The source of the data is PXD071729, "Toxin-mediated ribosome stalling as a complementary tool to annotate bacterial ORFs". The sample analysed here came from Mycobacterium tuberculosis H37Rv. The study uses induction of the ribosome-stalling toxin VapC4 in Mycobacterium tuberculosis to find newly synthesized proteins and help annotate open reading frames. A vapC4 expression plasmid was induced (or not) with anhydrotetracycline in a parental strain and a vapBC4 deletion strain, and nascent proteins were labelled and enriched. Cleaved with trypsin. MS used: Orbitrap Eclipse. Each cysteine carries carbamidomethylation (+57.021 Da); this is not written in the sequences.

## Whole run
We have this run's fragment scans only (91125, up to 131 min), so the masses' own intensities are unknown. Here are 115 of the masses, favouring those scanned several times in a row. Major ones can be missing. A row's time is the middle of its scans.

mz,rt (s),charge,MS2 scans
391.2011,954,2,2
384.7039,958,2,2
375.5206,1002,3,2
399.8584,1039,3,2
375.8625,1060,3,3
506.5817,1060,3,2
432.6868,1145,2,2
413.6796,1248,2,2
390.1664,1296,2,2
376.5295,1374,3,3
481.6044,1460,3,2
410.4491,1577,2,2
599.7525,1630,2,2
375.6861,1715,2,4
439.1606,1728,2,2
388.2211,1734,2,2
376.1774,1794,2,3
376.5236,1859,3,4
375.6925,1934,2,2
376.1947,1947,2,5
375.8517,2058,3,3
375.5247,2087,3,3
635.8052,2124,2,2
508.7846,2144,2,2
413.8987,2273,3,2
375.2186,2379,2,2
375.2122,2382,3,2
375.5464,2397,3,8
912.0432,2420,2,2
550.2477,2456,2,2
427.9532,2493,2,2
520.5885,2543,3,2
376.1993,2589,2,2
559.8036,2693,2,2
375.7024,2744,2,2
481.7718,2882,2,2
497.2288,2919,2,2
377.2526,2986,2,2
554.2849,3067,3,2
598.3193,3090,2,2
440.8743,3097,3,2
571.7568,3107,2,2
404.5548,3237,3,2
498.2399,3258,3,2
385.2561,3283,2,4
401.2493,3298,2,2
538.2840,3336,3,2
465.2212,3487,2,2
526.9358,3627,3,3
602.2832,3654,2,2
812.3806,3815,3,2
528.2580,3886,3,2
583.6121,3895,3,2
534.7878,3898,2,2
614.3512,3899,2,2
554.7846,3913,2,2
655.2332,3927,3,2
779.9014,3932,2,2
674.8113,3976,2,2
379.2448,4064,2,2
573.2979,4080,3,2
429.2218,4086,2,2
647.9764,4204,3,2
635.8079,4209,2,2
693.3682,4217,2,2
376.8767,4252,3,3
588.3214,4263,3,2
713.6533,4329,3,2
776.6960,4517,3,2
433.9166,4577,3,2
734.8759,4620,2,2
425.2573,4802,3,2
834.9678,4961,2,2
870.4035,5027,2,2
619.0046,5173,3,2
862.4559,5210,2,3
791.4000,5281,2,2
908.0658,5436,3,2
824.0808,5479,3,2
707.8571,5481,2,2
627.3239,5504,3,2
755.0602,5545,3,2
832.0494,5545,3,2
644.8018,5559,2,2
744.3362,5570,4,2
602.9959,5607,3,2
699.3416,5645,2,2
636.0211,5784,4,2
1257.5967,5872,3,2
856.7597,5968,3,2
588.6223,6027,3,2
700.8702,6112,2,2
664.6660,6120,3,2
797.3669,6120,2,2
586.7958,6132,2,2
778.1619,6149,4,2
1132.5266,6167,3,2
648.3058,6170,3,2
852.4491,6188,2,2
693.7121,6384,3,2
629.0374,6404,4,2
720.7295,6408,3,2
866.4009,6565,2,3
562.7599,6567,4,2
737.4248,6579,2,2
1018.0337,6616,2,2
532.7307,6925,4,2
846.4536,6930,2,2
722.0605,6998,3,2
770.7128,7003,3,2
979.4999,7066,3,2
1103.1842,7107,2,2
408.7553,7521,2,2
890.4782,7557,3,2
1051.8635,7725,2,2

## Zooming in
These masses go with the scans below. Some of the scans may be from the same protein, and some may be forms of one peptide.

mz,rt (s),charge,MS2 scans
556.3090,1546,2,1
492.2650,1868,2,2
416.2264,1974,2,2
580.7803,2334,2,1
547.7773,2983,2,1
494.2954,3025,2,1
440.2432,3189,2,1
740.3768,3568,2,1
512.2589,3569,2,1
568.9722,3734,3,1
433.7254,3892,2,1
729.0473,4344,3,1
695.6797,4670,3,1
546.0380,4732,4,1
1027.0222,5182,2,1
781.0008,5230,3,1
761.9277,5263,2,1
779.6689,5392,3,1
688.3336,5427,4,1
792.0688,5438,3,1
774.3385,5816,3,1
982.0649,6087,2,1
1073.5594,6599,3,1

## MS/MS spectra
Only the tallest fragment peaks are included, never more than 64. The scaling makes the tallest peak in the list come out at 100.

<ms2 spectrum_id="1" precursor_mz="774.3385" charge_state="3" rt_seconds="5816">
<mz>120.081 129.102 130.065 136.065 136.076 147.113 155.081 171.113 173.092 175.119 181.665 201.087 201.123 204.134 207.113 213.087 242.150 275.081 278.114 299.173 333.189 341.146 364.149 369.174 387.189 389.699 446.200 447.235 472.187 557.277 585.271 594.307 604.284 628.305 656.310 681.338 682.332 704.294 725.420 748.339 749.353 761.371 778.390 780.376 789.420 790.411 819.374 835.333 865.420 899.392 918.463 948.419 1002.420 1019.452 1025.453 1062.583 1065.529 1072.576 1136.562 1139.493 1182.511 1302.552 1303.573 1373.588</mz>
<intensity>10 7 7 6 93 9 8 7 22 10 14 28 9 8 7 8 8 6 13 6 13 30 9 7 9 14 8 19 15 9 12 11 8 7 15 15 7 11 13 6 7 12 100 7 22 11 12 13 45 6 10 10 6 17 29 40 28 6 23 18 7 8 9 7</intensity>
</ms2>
Best hit: AEYPDQMLAYNCSPSFNWK
P(correct): 99%
Annotation: 120.081: F immonium, 129.102: y_1-H2O, 136.076: Y immonium, 147.113: y_1, 173.092: a_2, 201.087: b_2, 213.087: internal PD, 275.081: internal NC, 278.114: internal YN, 333.189: y_2, 341.146: internal PDQ, 364.149: b_3, 389.699: y_6(2+), 447.235: y_3, 472.187: internal PDQM, 585.271: internal PDQML, 594.307: y_4, 656.310: internal PDQMLA, 681.338: y_5, 704.294: b_6, 761.371: y_6-NH3, 778.390: y_6, 835.333: b_7, 865.420: y_7, 948.419: b_8, 1002.420: b_9-NH3, 1019.452: b_9, 1025.453: y_8, 1139.493: y_9, 1182.511: b_10, 1302.552: y_10, 1373.588: y_11

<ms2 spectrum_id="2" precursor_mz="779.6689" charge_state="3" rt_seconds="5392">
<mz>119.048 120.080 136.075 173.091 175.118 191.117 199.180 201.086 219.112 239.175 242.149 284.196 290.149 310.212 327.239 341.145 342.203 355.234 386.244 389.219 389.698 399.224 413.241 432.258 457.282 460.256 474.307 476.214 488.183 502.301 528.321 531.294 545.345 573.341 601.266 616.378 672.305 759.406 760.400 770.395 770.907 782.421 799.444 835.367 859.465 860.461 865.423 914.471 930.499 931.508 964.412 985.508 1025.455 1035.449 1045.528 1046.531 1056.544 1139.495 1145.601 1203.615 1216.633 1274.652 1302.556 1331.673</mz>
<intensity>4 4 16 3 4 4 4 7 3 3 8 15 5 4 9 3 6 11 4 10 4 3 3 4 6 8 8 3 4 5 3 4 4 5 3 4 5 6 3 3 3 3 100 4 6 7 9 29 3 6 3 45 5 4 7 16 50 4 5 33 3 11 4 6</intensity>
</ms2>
Against scan 1, this peptide measures about 15.99 Da heavier. The peaks in common include scan 1's b_2, y_6(2+), y_7, y_8, y_9 and y_10. Moved by the same mass: that scan's b_8 to 964.412, b_9 to 1035.449.
Best hit: AEYPDQM(ox)LAYNCSPSFNWK
P(correct): 90%
Annotation: 120.080: F immonium, 136.075: Y immonium, 173.091: a_2, 201.086: b_2, 389.698: y_6(2+), 865.423: y_7, 964.412: b_8, 1025.455: y_8, 1035.449: b_9, 1139.495: y_9, 1302.556: y_10
Likely interfering peptide: LGLAFAADPSQQLAR, 2+, precursor 779.42. Ions: 175.118: y_1, 284.196: b_3, 355.234: b_4, 502.301: b_5, 573.341: b_6, 759.406: b_8, 799.444: y_7, 914.471: y_8, 985.508: y_9, 1056.544: y_10, 1203.615: y_11, 1274.652: y_12

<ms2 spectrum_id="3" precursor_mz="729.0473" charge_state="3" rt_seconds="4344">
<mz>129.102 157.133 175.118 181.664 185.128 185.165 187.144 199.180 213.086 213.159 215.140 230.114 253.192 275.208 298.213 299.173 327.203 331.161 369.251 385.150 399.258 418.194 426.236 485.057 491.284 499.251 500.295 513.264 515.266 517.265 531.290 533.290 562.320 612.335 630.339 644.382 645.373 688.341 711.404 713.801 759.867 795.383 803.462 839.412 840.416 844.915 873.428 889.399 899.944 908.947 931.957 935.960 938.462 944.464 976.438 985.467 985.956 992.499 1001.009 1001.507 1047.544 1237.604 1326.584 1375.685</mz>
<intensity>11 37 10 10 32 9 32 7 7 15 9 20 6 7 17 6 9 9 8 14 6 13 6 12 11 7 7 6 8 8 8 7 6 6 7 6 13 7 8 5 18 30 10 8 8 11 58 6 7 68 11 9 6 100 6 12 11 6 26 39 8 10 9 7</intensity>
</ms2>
Best hit: ALIAAGVAGSHW(kyn)EDQLASEKK
P(correct): 90%
Annotation: 129.102: y_1-H2O, 157.133: a_2, 185.128: b_2, 275.208: y_2, 298.213: b_3, 299.173: internal AAGV, 369.251: b_4, 491.284: y_4, 515.266: y_9-H2O(2+), 562.320: y_5, 759.867: y_13(2+), 795.383: y_14(2+), 803.462: y_7, 839.412: b_17-NH3(2+), 844.915: y_15(2+), 873.428: y_16(2+), 899.944: y_17-H2O(2+), 908.947: y_17(2+), 935.960: y_18-NH3(2+), 944.464: y_18(2+), 992.499: y_19-NH3(2+), 1001.009: y_19(2+), 1001.507: y_19(2+) M+1, 1047.544: y_9, 1237.604: y_10

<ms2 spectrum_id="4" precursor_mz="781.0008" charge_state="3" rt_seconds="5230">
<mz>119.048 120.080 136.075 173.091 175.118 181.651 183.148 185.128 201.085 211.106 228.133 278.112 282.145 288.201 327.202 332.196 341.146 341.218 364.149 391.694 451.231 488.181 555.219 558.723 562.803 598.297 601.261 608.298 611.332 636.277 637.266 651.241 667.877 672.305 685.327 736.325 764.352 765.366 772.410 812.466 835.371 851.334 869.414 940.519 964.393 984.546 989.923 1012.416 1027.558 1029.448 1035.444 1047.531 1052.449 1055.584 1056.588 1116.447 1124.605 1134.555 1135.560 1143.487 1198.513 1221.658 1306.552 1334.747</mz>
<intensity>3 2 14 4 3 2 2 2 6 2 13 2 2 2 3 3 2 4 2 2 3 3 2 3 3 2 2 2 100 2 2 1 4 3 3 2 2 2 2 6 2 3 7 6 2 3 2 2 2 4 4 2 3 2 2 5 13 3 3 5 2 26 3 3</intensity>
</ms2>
Against scan 2, the neutral mass is about 4.00 Da heavier. Shared peaks include scan 2's b_2, b_8 and b_9. Moved by the same mass, divided by the ion's charge: that scan's y_6(2+) to 391.694, y_7 to 869.414, y_8 to 1029.448, y_9 to 1143.487, y_10 to 1306.552.
Best hit: AEYPDQM(ox)LAYNCSPSFNW(kyn)K
P(correct): 90%
Annotation: 120.080: F immonium, 136.075: Y immonium, 173.091: a_2, 201.085: b_2, 341.146: internal PDQ, 364.149: b_3, 391.694: y_6(2+), 451.231: y_3, 488.181: internal PDQM(ox), 598.297: y_4, 601.261: internal PDQM(ox)L, 636.277: internal PSFNW(kyn), 672.305: internal PDQM(ox)LA, 685.327: y_5, 765.366: y_6-NH3, 851.334: b_7, 869.414: y_7, 964.393: b_8, 1012.416: y_8-NH3, 1029.448: y_8, 1035.444: b_9, 1143.487: y_9, 1198.513: b_10, 1306.552: y_10

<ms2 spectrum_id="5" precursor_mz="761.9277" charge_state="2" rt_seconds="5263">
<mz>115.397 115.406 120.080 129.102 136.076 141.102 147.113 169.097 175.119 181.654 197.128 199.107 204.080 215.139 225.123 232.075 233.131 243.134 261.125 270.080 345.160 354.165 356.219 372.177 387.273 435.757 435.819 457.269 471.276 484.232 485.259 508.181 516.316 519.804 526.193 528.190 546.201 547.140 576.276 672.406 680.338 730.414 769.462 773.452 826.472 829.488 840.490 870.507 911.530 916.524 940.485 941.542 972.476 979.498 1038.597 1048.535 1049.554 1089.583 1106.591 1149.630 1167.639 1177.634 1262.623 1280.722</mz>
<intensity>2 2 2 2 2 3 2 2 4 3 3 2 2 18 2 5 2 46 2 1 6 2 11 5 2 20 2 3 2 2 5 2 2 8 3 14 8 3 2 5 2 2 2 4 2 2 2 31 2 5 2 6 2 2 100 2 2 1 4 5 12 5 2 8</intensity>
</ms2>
Best hit: IEIEPAPTGVELVR
P(correct): 99%
Annotation: 141.102: internal PA-CO, 169.097: internal PA, 175.119: y_1, 199.107: internal PT, 215.139: a_2, 225.123: b_2-H2O, 243.134: b_2, 354.165: internal EIE-H2O, 356.219: b_3, 372.177: internal EIE, 387.273: y_3, 435.757: y_8(2+), 457.269: a_4, 471.276: y_9(2+), 485.259: b_4, 516.316: y_4, 519.804: y_10(2+), 672.406: y_6, 773.452: y_7, 870.507: y_8, 941.542: y_9, 1038.597: y_10, 1149.630: y_11-H2O, 1167.639: y_11, 1280.722: y_12

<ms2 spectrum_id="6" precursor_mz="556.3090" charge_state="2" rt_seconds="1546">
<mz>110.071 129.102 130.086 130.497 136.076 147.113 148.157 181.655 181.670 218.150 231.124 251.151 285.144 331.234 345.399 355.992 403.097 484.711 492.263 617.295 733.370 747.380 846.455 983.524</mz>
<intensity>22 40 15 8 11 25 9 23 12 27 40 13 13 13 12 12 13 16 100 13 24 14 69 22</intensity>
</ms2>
Best hit: KHLDDATIAK
P(correct): 99%
Annotation: 110.071: H immonium, 129.102: y_1-H2O, 130.086: y_1-NH3, 147.113: y_1, 218.150: y_2, 251.151: internal HL, 331.234: y_3, 492.263: y_9(2+), 733.370: y_7, 846.455: y_8, 983.524: y_9

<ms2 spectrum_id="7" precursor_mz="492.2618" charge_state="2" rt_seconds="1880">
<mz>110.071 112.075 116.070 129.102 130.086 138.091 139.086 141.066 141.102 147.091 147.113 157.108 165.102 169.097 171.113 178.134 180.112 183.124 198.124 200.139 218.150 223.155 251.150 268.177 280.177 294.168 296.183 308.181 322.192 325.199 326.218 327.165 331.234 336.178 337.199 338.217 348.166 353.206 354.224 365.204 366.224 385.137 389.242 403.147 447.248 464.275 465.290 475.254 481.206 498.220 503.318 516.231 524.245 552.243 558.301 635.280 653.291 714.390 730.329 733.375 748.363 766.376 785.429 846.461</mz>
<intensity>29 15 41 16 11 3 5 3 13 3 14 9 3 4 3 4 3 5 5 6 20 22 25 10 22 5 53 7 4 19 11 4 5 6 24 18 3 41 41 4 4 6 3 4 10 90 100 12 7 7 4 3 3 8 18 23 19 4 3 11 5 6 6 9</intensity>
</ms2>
Against scan 6, this peptide measures about 128.09 Da lighter. The peaks in common include scan 6's y_1, y_2, y_3, y_7 and y_8.
Best hit: HLDDATIAK
P(correct): 99%
Annotation: 110.071: H immonium, 129.102: y_1-H2O, 130.086: y_1-NH3, 147.113: y_1, 200.139: y_2-H2O, 218.150: y_2, 223.155: a_2, 251.150: b_2, 331.234: y_3, 348.166: b_3-H2O, 403.147: internal DDAT, 481.206: b_4, 503.318: y_5, 524.245: a_5, 552.243: b_5, 635.280: b_6-H2O, 653.291: b_6, 733.375: y_7, 748.363: b_7-H2O, 766.376: b_7, 846.461: y_8
Likely interfering peptide: TPAGVPAGASR, 2+, precursor 492.27. Ions: 327.165: b_4, 558.301: y_6, 714.390: y_8, 785.429: y_9

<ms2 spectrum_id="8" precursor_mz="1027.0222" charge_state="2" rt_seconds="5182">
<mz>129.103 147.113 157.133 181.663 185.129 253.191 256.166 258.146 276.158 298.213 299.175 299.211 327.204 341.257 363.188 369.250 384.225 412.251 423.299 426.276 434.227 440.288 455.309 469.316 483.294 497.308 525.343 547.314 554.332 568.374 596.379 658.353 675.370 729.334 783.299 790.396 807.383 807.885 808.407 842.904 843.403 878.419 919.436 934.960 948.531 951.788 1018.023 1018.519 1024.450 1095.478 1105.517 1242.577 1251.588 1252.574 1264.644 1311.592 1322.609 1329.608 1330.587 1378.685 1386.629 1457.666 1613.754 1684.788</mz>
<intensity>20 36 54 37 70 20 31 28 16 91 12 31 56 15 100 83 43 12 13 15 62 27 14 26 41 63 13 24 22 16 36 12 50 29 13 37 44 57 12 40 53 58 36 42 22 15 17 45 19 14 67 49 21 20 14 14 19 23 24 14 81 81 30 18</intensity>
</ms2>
Against scan 3, this peptide measures about 132.09 Da lighter. Shared peaks include that scan's b_2, b_3 and b_4. Moved by the same mass, divided by the ion's charge: scan 3's y_10 to 1105.517 (y_9 here), y_14(2+) to 729.334 (y_13(2+) here), y_16(2+) to 807.383 (y_15(2+) here), y_17(2+) to 842.904 (y_16(2+) here), y_18(2+) to 878.419 (y_17(2+) here).
Best hit: ALIAAGVAGSHWEDQLASEK
P(correct): 99%
Annotation: 129.103: y_1-H2O, 147.113: y_1, 157.133: a_2, 185.129: b_2, 256.166: internal IAA, 258.146: y_2-H2O, 276.158: y_2, 298.213: b_3, 341.257: a_4, 363.188: y_3, 369.250: b_4, 434.227: y_4, 440.288: b_5, 469.316: a_6, 497.308: b_6, 547.314: y_5, 596.379: b_7, 675.370: y_6, 729.334: y_13(2+), 790.396: y_7, 807.383: y_15(2+), 807.885: y_15(2+) M+1, 842.904: y_16(2+), 843.403: y_16(2+) M+1, 878.419: y_17(2+), 919.436: y_8, 934.960: y_18(2+), 948.531: b_11, 1018.023: precursor-H2O(2+), 1018.519: precursor-NH3(2+), 1105.517: y_9, 1242.577: y_10, 1311.592: y_11-H2O, 1329.608: y_11, 1378.685: b_14, 1386.629: y_12, 1457.666: y_13, 1613.754: y_15, 1684.788: y_16

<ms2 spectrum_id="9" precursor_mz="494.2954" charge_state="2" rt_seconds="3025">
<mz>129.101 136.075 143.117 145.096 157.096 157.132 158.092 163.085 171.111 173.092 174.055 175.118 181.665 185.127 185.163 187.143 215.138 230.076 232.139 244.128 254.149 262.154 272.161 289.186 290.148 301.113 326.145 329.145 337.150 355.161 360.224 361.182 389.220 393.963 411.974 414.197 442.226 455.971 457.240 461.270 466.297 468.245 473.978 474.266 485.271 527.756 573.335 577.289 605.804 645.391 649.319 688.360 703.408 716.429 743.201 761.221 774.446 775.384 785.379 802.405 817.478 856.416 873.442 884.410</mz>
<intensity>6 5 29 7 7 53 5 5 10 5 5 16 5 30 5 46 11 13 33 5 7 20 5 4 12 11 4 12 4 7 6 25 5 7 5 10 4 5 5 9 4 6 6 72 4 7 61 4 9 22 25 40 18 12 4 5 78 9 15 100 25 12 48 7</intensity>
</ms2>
Best hit: AVTAALTAAAK
P(correct): 90%
Annotation: 129.101: y_1-H2O, 143.117: a_2, 171.111: b_2, 254.149: b_3-H2O, 272.161: b_3, 289.186: y_3, 360.224: y_4, 461.270: y_5, 645.391: y_7, 716.429: y_8, 817.478: y_9
Likely interfering peptide: LANDVLEGR, 2+, precursor 493.77. Ions: 175.118: y_1, 185.127: b_2, 232.139: y_2, 361.182: y_3, 414.197: b_4, 474.266: y_4, 573.335: y_5, 688.360: y_6, 802.405: y_7, 873.442: y_8

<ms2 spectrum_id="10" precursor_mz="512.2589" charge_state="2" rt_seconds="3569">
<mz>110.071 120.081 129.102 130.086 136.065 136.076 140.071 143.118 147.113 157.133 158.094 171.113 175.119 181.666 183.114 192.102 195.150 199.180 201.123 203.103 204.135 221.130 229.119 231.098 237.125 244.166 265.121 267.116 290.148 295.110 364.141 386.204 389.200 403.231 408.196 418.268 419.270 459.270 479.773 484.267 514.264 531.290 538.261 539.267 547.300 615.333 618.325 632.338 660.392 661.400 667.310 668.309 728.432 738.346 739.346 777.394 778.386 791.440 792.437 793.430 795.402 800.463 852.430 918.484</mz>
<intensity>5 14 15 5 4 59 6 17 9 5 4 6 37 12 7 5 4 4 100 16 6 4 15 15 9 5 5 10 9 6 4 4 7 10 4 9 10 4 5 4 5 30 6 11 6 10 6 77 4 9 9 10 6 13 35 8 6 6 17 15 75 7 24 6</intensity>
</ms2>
Best hit: DLYTQIDR
P(correct): 99%
Annotation: 136.076: Y immonium, 158.094: y_1-NH3, 175.119: y_1, 201.123: a_2, 229.119: b_2, 237.125: internal YT-CO, 265.121: internal YT, 290.148: y_2, 386.204: y_3-NH3, 389.200: y_6-H2O(2+), 403.231: y_3, 514.264: y_4-NH3, 531.290: y_4, 632.338: y_5, 777.394: y_6-H2O, 795.402: y_6

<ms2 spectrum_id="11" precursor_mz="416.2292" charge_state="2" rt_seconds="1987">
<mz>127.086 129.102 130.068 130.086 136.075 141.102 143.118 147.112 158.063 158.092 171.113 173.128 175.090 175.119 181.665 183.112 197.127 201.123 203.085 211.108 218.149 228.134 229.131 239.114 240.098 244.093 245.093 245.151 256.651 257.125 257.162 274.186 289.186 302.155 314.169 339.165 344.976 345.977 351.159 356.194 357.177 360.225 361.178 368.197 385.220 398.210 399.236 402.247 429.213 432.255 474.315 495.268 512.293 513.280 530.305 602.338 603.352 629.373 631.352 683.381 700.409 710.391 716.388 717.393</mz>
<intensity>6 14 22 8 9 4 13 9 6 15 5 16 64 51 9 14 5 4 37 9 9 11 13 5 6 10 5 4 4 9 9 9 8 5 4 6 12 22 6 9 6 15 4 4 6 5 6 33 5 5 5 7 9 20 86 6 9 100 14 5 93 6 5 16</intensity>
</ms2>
Best hit: MAVQQVR
P(correct): 99%
Annotation: 143.118: internal AV-CO, 158.092: y_1-NH3, 171.113: internal AV, 175.090: a_2, 175.119: y_1, 203.085: b_2, 228.134: internal VQ, 229.131: internal QQ-CO, 257.125: internal QQ, 257.162: y_2-NH3, 274.186: y_2, 302.155: b_3, 356.194: internal VQQ, 385.220: y_3-NH3, 402.247: y_3, 512.293: y_4-H2O, 513.280: y_4-NH3, 530.305: y_4, 629.373: y_5, 683.381: y_6-NH3, 700.409: y_6

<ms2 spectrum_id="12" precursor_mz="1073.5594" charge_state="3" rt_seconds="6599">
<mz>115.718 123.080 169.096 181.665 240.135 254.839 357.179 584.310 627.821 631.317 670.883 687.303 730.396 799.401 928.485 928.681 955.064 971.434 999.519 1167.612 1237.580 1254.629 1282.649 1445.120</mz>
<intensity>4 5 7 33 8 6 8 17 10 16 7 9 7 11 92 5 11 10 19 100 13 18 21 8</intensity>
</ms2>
Best hit: LVDQGSQAGDLLGIALLSNADPAAPTVEQAQR
P(correct): 90%
Annotation: 169.096: internal PA, 240.135: internal PAA, 357.179: y_6-NH3(2+), 584.310: y_11(2+), 631.317: y_5, 730.396: y_6, 799.401: b_8, 928.485: y_8, 971.434: b_10, 999.519: y_9, 1167.612: y_11, 1254.629: b_13, 1282.649: y_12

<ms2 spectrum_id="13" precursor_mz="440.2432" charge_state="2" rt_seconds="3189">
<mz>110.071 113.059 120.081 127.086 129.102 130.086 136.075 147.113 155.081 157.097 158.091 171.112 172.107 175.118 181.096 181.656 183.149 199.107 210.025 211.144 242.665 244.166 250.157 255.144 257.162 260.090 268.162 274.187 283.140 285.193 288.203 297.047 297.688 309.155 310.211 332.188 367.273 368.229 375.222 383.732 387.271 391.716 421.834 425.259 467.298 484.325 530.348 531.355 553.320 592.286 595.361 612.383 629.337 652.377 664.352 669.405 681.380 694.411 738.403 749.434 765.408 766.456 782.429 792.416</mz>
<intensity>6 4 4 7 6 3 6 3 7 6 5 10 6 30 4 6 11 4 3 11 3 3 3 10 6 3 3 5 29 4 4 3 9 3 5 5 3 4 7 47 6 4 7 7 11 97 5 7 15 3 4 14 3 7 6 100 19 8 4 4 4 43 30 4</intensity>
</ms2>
Best hit: PTQQHIR
P(correct): 99%
Annotation: 110.071: H immonium, 158.091: y_1-NH3, 171.112: a_2, 175.118: y_1, 181.096: b_2-H2O, 199.107: b_2, 288.203: y_2, 309.155: b_3-H2O, 391.716: y_6(2+), 425.259: y_3, 553.320: y_4, 592.286: b_5, 664.352: y_5-NH3, 681.380: y_5, 765.408: y_6-NH3, 782.429: y_6

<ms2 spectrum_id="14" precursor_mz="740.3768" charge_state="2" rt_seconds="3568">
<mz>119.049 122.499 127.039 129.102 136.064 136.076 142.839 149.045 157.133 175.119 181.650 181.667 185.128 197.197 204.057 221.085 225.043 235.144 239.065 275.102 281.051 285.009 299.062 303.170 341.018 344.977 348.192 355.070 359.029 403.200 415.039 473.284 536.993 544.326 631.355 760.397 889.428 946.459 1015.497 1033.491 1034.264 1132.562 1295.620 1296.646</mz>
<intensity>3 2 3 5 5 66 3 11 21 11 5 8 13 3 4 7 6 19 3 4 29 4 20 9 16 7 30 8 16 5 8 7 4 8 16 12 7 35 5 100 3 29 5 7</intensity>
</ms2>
Best hit: ALYVSGEESAGQIR
P(correct): 99%
Annotation: 136.076: Y immonium, 157.133: a_2, 175.119: y_1, 185.128: b_2, 348.192: b_3, 473.284: y_4, 544.326: y_5, 631.355: y_6, 760.397: y_7, 889.428: y_8, 946.459: y_9, 1033.491: y_10, 1132.562: y_11, 1295.620: y_12

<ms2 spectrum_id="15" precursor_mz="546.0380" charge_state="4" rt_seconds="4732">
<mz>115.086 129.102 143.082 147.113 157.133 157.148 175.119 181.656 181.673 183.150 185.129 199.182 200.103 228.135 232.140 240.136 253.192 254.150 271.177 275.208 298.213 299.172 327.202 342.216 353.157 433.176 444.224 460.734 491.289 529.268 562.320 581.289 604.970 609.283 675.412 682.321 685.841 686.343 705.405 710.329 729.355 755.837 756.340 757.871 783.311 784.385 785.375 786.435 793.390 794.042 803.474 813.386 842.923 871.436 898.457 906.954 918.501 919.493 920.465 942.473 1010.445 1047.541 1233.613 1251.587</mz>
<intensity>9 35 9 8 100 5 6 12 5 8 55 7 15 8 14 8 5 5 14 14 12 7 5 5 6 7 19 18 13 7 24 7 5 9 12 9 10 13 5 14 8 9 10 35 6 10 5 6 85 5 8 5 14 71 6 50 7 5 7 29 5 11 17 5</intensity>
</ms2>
Relative to scan 3, the neutral mass is about 4.00 Da lighter. Shared peaks include scan 3's b_2, b_3, y_2, y_4, y_5, y_7 and y_9. Moved by the same mass, divided by the ion's charge: scan 3's y_10 to 1233.613, y_13(2+) to 757.871, y_14(2+) to 793.390, y_15(2+) to 842.923, y_16(2+) to 871.436.
Best hit: ALIAAGVAGSHWEDQLASEKK
P(correct): 99%
Annotation: 115.086: internal AA-CO, 129.102: y_1-H2O, 143.082: internal AA, 147.113: y_1, 157.133: a_2, 185.129: b_2, 200.103: internal AAG, 228.135: internal AGV, 275.208: y_2, 298.213: b_3, 299.172: internal AAGV, 353.157: internal AGSH, 491.289: y_4, 529.268: y_14(3+), 562.320: y_5, 581.289: y_16(3+), 604.970: y_17(3+), 675.412: y_6, 685.841: y_11(2+), 686.343: y_11(2+) M+1, 729.355: y_12(2+), 757.871: y_13(2+), 784.385: y_14-H2O(2+), 786.435: y_7-NH3, 793.390: y_14(2+), 803.474: y_7, 842.923: y_15(2+), 871.436: y_16(2+), 898.457: y_17-NH3(2+), 906.954: y_17(2+), 918.501: y_8, 942.473: y_18(2+), 1047.541: y_9, 1233.613: y_10

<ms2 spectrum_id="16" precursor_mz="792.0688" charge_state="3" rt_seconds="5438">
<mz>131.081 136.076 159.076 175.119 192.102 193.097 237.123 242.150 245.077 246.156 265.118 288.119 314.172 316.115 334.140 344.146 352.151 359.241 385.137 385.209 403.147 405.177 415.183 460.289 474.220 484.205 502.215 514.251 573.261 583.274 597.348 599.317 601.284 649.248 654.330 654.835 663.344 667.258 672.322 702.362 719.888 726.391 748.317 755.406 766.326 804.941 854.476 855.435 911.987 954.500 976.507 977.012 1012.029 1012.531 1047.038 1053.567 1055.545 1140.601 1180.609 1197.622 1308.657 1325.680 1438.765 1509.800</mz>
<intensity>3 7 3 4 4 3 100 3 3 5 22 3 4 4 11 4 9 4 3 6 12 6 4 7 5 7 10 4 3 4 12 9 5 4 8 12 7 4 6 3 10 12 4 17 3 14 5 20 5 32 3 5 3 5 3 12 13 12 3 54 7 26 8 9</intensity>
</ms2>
Best hit: TYSAEDVVALQGSVVEEHTLAR
P(correct): 99%
Annotation: 131.081: internal SA-CO, 136.076: Y immonium, 159.076: internal SA, 175.119: y_1, 237.123: a_2, 242.150: internal LQ, 245.077: internal ED, 246.156: y_2, 265.118: b_2, 288.119: internal SAE, 314.172: internal DVV, 316.115: internal AED, 334.140: b_3-H2O, 344.146: internal EDV, 352.151: b_3, 359.241: y_3, 385.209: internal DVVA, 403.147: internal SAED, 405.177: b_4-H2O, 415.183: internal AEDV, 460.289: y_4, 597.348: y_5, 599.317: y_11(2+), 649.248: b_6-H2O, 654.835: y_12-NH3(2+), 663.344: y_12(2+), 667.258: b_6, 719.888: y_13(2+), 726.391: y_6, 748.317: b_7-H2O, 755.406: y_14(2+), 766.326: b_7, 804.941: y_15(2+), 854.476: y_16(2+), 855.435: y_7, 911.987: y_17(2+), 954.500: y_8, 976.507: y_18(2+), 977.012: y_18(2+) M+1, 1012.029: y_19(2+), 1012.531: y_19(2+) M+1, 1047.038: y_20-NH3(2+), 1053.567: y_9, 1055.545: y_20(2+), 1140.601: y_10, 1180.609: y_11-NH3, 1197.622: y_11, 1308.657: y_12-NH3, 1325.680: y_12, 1438.765: y_13, 1509.800: y_14

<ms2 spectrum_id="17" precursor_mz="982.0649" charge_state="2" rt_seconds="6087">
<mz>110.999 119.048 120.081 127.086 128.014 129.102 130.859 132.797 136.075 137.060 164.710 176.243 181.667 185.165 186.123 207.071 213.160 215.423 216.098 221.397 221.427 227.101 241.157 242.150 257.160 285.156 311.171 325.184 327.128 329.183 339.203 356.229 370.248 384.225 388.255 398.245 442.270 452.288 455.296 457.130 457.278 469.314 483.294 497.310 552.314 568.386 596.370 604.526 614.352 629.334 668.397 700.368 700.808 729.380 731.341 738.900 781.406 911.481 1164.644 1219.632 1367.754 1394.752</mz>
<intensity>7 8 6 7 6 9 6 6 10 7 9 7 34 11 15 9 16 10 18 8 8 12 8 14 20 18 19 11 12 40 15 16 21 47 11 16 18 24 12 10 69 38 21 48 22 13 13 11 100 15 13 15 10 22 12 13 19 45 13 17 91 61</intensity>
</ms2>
Best hit: VLGGGIVPGSVTLLAGDPGVGK
P(correct): 90%
Annotation: 129.102: y_1-H2O, 185.165: a_2, 186.123: y_2-H2O, 213.160: b_2, 242.150: internal LAG, 285.156: internal LGGG, 311.171: internal PGVG, 327.128: internal GDPG, 356.229: a_5, 384.225: b_5, 457.278: y_5, 469.314: a_6, 497.310: b_6, 568.386: a_7, 596.370: b_7, 629.334: y_7, 700.368: y_8, 1367.754: y_15

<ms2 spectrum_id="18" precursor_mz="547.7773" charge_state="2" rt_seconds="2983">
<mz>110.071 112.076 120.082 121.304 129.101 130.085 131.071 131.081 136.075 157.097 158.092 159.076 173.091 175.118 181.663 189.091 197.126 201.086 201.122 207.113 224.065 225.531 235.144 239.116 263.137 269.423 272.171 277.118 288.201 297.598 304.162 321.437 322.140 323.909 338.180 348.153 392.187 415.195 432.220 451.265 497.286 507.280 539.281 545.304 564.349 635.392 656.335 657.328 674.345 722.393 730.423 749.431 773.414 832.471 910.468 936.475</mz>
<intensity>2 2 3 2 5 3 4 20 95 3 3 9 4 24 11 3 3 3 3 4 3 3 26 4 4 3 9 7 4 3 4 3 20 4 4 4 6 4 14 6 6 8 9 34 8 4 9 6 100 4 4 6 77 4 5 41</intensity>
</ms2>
Best hit: SAYVELQER
P(correct): 99%
Annotation: 131.081: a_2, 136.075: Y immonium, 158.092: y_1-NH3, 159.076: b_2, 175.118: y_1, 235.144: internal YV-CO, 263.137: internal YV, 304.162: y_2, 322.140: b_3, 415.195: y_3-NH3, 432.220: y_3, 545.304: y_4, 656.335: y_5-H2O, 674.345: y_5, 773.414: y_6, 936.475: y_7

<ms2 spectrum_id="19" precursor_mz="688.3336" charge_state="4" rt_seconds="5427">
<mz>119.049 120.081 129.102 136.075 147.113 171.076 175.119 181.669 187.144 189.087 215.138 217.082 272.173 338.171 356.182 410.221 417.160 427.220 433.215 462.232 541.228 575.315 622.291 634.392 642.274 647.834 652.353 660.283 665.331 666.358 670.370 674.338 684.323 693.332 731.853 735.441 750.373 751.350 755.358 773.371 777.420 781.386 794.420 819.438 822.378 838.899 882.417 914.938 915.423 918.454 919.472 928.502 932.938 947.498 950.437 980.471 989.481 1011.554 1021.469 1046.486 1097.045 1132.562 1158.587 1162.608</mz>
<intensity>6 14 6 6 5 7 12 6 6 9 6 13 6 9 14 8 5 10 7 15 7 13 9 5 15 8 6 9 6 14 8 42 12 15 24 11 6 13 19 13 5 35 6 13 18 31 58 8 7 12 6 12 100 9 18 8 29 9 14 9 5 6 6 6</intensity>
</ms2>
Best hit: TDAEAATLITSDVDERDQPFITGER
P(correct): 99%
Annotation: 120.081: F immonium, 175.119: y_1, 187.144: internal TL-CO, 189.087: a_2, 215.138: internal TL, 217.082: b_2, 410.221: y_7(2+), 417.160: b_4, 462.232: y_4, 541.228: b_6-H2O, 575.315: y_5, 622.291: y_16(3+), 642.274: b_7-H2O, 660.283: b_7, 665.331: y_11-H2O(2+), 674.338: y_11(2+), 731.853: y_12(2+), 755.358: b_8-H2O, 773.371: b_8, 781.386: y_13(2+), 819.438: y_7, 838.899: y_14(2+), 882.417: y_15(2+), 932.938: y_16(2+), 947.498: y_8, 980.471: y_17-H2O(2+), 989.481: y_17(2+), 1158.587: y_21-H2O(2+)

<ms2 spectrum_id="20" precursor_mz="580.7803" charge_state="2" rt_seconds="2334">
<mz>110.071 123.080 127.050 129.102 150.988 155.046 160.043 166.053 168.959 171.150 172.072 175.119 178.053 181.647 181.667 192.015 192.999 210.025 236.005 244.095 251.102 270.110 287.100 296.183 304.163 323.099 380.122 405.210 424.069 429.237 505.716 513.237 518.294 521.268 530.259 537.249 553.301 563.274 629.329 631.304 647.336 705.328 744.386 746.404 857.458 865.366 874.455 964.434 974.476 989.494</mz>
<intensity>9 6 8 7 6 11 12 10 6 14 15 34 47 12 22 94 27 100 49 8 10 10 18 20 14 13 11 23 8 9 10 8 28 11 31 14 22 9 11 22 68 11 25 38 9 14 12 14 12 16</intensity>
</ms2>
Best hit: GNDQVEITER
P(correct): 99%
Annotation: 155.046: b_2-NH3, 172.072: b_2, 175.119: y_1, 287.100: b_3, 304.163: y_2, 405.210: y_3, 518.294: y_4, 629.329: y_5-H2O, 647.336: y_5, 746.404: y_6, 874.455: y_7, 989.494: y_8

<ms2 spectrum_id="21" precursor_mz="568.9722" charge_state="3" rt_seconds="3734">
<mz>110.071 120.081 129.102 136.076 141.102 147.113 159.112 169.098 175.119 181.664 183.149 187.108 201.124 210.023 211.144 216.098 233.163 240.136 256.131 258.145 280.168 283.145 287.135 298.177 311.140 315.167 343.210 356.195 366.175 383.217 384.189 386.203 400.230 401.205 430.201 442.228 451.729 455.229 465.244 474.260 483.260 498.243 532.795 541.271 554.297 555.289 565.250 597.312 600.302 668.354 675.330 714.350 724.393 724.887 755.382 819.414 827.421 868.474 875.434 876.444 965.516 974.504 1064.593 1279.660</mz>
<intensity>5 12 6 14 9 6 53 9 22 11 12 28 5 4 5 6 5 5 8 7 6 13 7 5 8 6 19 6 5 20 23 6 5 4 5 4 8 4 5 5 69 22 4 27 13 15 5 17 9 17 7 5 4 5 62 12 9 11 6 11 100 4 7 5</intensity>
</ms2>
Best hit: SVAPASGAVPISAVDAHR
P(correct): 99%
Annotation: 110.071: H immonium, 159.112: a_2, 169.098: b_2-H2O, 175.119: y_1, 183.149: internal PI-CO, 187.108: b_2, 201.124: internal IS, 211.144: internal PI, 216.098: internal ASG, 240.136: b_3-H2O, 256.131: internal PAS, 258.145: b_3, 280.168: internal PIS-H2O, 287.135: internal ASGA, 298.177: internal PIS, 315.167: internal SGAV, 383.217: y_3, 384.189: internal PASGA, 474.260: y_9-H2O(2+), 483.260: y_9(2+), 498.243: y_4, 532.795: y_10(2+), 597.312: y_5, 668.354: y_6, 724.393: y_15(2+), 755.382: y_7, 868.474: y_8, 965.516: y_9, 1064.593: y_10, 1279.660: y_13

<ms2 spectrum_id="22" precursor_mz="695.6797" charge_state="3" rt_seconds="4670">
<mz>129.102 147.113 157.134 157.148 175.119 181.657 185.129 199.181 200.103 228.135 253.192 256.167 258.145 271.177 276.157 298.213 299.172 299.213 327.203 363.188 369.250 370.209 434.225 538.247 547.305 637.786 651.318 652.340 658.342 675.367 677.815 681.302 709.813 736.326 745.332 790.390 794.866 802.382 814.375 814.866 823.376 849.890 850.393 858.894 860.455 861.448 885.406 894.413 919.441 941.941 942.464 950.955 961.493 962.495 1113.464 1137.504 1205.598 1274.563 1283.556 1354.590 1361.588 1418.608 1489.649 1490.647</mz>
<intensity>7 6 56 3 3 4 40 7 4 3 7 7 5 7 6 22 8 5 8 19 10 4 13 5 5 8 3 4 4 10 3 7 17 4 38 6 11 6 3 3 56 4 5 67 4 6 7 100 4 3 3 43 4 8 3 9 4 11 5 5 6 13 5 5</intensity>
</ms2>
Against scan 8, the neutral mass is about 31.99 Da heavier. The peaks in common include that scan's y_1, y_2, y_3, y_4, y_5, y_6, y_7 and y_8. Shifted by that mass: scan 8's y_9 to 1137.504, y_10 to 1274.563, y_11 to 1361.588, y_12 to 1418.608, y_13 to 1489.649.
Best hit: ALIAAGVAGSHW(diox)EDQLASEK
P(correct): 90%
Annotation: 129.102: y_1-H2O, 147.113: y_1, 157.134: a_2, 185.129: b_2, 200.103: internal AAG, 228.135: internal AGV, 256.167: internal IAA, 258.145: y_2-H2O, 276.157: y_2, 298.213: b_3, 299.172: internal AAGV, 363.188: y_3, 369.250: b_4, 434.225: y_4, 547.305: y_5, 637.786: y_10(2+), 658.342: y_6-NH3, 675.367: y_6, 681.302: y_11(2+), 709.813: y_12(2+), 736.326: y_13-H2O(2+), 745.332: y_13(2+), 790.390: y_7, 794.866: y_14(2+), 814.375: y_15-H2O(2+), 814.866: y_15-NH3(2+), 823.376: y_15(2+), 849.890: y_16-H2O(2+), 850.393: y_16-H2O(2+) M+1, 858.894: y_16(2+), 885.406: y_17-H2O(2+), 894.413: y_17(2+), 919.441: y_8, 950.955: y_18(2+), 1137.504: y_9, 1274.563: y_10, 1361.588: y_11, 1418.608: y_12, 1489.649: y_13, 1490.647: y_13 M+1

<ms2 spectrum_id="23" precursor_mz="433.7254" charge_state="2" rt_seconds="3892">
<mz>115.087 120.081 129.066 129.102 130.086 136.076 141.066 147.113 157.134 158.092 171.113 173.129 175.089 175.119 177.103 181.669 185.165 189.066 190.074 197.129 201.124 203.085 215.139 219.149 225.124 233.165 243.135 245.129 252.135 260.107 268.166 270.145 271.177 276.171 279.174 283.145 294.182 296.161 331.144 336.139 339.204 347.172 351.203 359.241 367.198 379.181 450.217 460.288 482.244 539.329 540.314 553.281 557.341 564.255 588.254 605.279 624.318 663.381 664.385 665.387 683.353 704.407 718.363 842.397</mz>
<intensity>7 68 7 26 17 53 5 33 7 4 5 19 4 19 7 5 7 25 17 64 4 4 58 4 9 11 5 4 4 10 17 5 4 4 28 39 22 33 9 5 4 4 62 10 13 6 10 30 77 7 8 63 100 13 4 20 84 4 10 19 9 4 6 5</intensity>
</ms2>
Best hit: ELAAMGFK
P(correct): 99%
Annotation: 120.081: F immonium, 129.102: y_1-H2O, 130.086: y_1-NH3, 147.113: y_1, 175.089: internal AM-CO, 203.085: internal AM, 215.139: a_2, 225.124: b_2-H2O, 243.135: b_2, 260.107: internal AMG, 276.171: y_2-H2O, 294.182: y_2, 296.161: b_3-H2O, 331.144: internal AAMG, 336.139: internal MGF, 351.203: y_3, 367.198: b_4-H2O, 482.244: y_4, 553.281: y_5, 624.318: y_6

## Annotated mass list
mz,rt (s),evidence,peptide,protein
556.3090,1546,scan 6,KHLDDATIAK,icl
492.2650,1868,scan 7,HLDDATIAK,icl
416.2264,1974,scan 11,MAVQQVR,icl
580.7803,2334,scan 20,GNDQVEITER,vapB40
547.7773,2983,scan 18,SAYVELQER,icl
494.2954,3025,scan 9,AVTAALTAAAK,radA
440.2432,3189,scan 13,PTQQHIR,icl
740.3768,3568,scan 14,ALYVSGEESAGQIR,radA
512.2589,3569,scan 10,DLYTQIDR,mctB
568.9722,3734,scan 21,SVAPASGAVPISAVDAHR,radA
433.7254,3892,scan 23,ELAAMGFK,icl
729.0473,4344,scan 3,ALIAAGVAGSHW(kyn)EDQLASEKK,icl
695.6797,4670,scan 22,ALIAAGVAGSHW(diox)EDQLASEK,icl
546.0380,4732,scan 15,ALIAAGVAGSHWEDQLASEKK,icl
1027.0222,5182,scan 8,ALIAAGVAGSHWEDQLASEK,icl
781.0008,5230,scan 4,AEYPDQM(ox)LAYNCSPSFNW(kyn)K,icl
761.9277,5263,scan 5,IEIEPAPTGVELVR,vapB40
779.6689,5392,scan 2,AEYPDQM(ox)LAYNCSPSFNWK,icl
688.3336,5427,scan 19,TDAEAATLITSDVDERDQPFITGER,icl
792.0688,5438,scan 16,TYSAEDVVALQGSVVEEHTLAR,icl
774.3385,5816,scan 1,AEYPDQMLAYNCSPSFNWK,icl
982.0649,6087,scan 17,VLGGGIVPGSVTLLAGDPGVGK,radA
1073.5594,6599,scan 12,LVDQGSQAGDLLGIALLSNADPAAPTVEQAQR,mctB

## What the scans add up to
- Scans 1, 2, 3, 4, 6, 7, 8, 11, 13, 15, 16, 18, 19, 22 and 23: 11 peptides of Isocitrate lyase (icl, P9WKK7). These scans cover residues 29-50, 76-82, 170-190, 201-207, 229-253, 303-331, 335-342 and 371-379 of its 428 residues.
- Scans 5 and 20: 2 peptides of Antitoxin VapB40 (vapB40, P9WFC3). These scans cover residues 25-34 and 38-51 of its 81 residues.
- Scans 9, 14, 17 and 21: 4 peptides of DNA repair protein RadA (radA, P9WHJ9). These scans cover residues 49-66, 80-101, 119-132 and 195-205 of its 480 residues.
- Scans 10 and 12: 2 peptides of Copper transporter MctB (mctB, P9WJ83). These scans cover residues 43-50 and 151-182 of its 314 residues.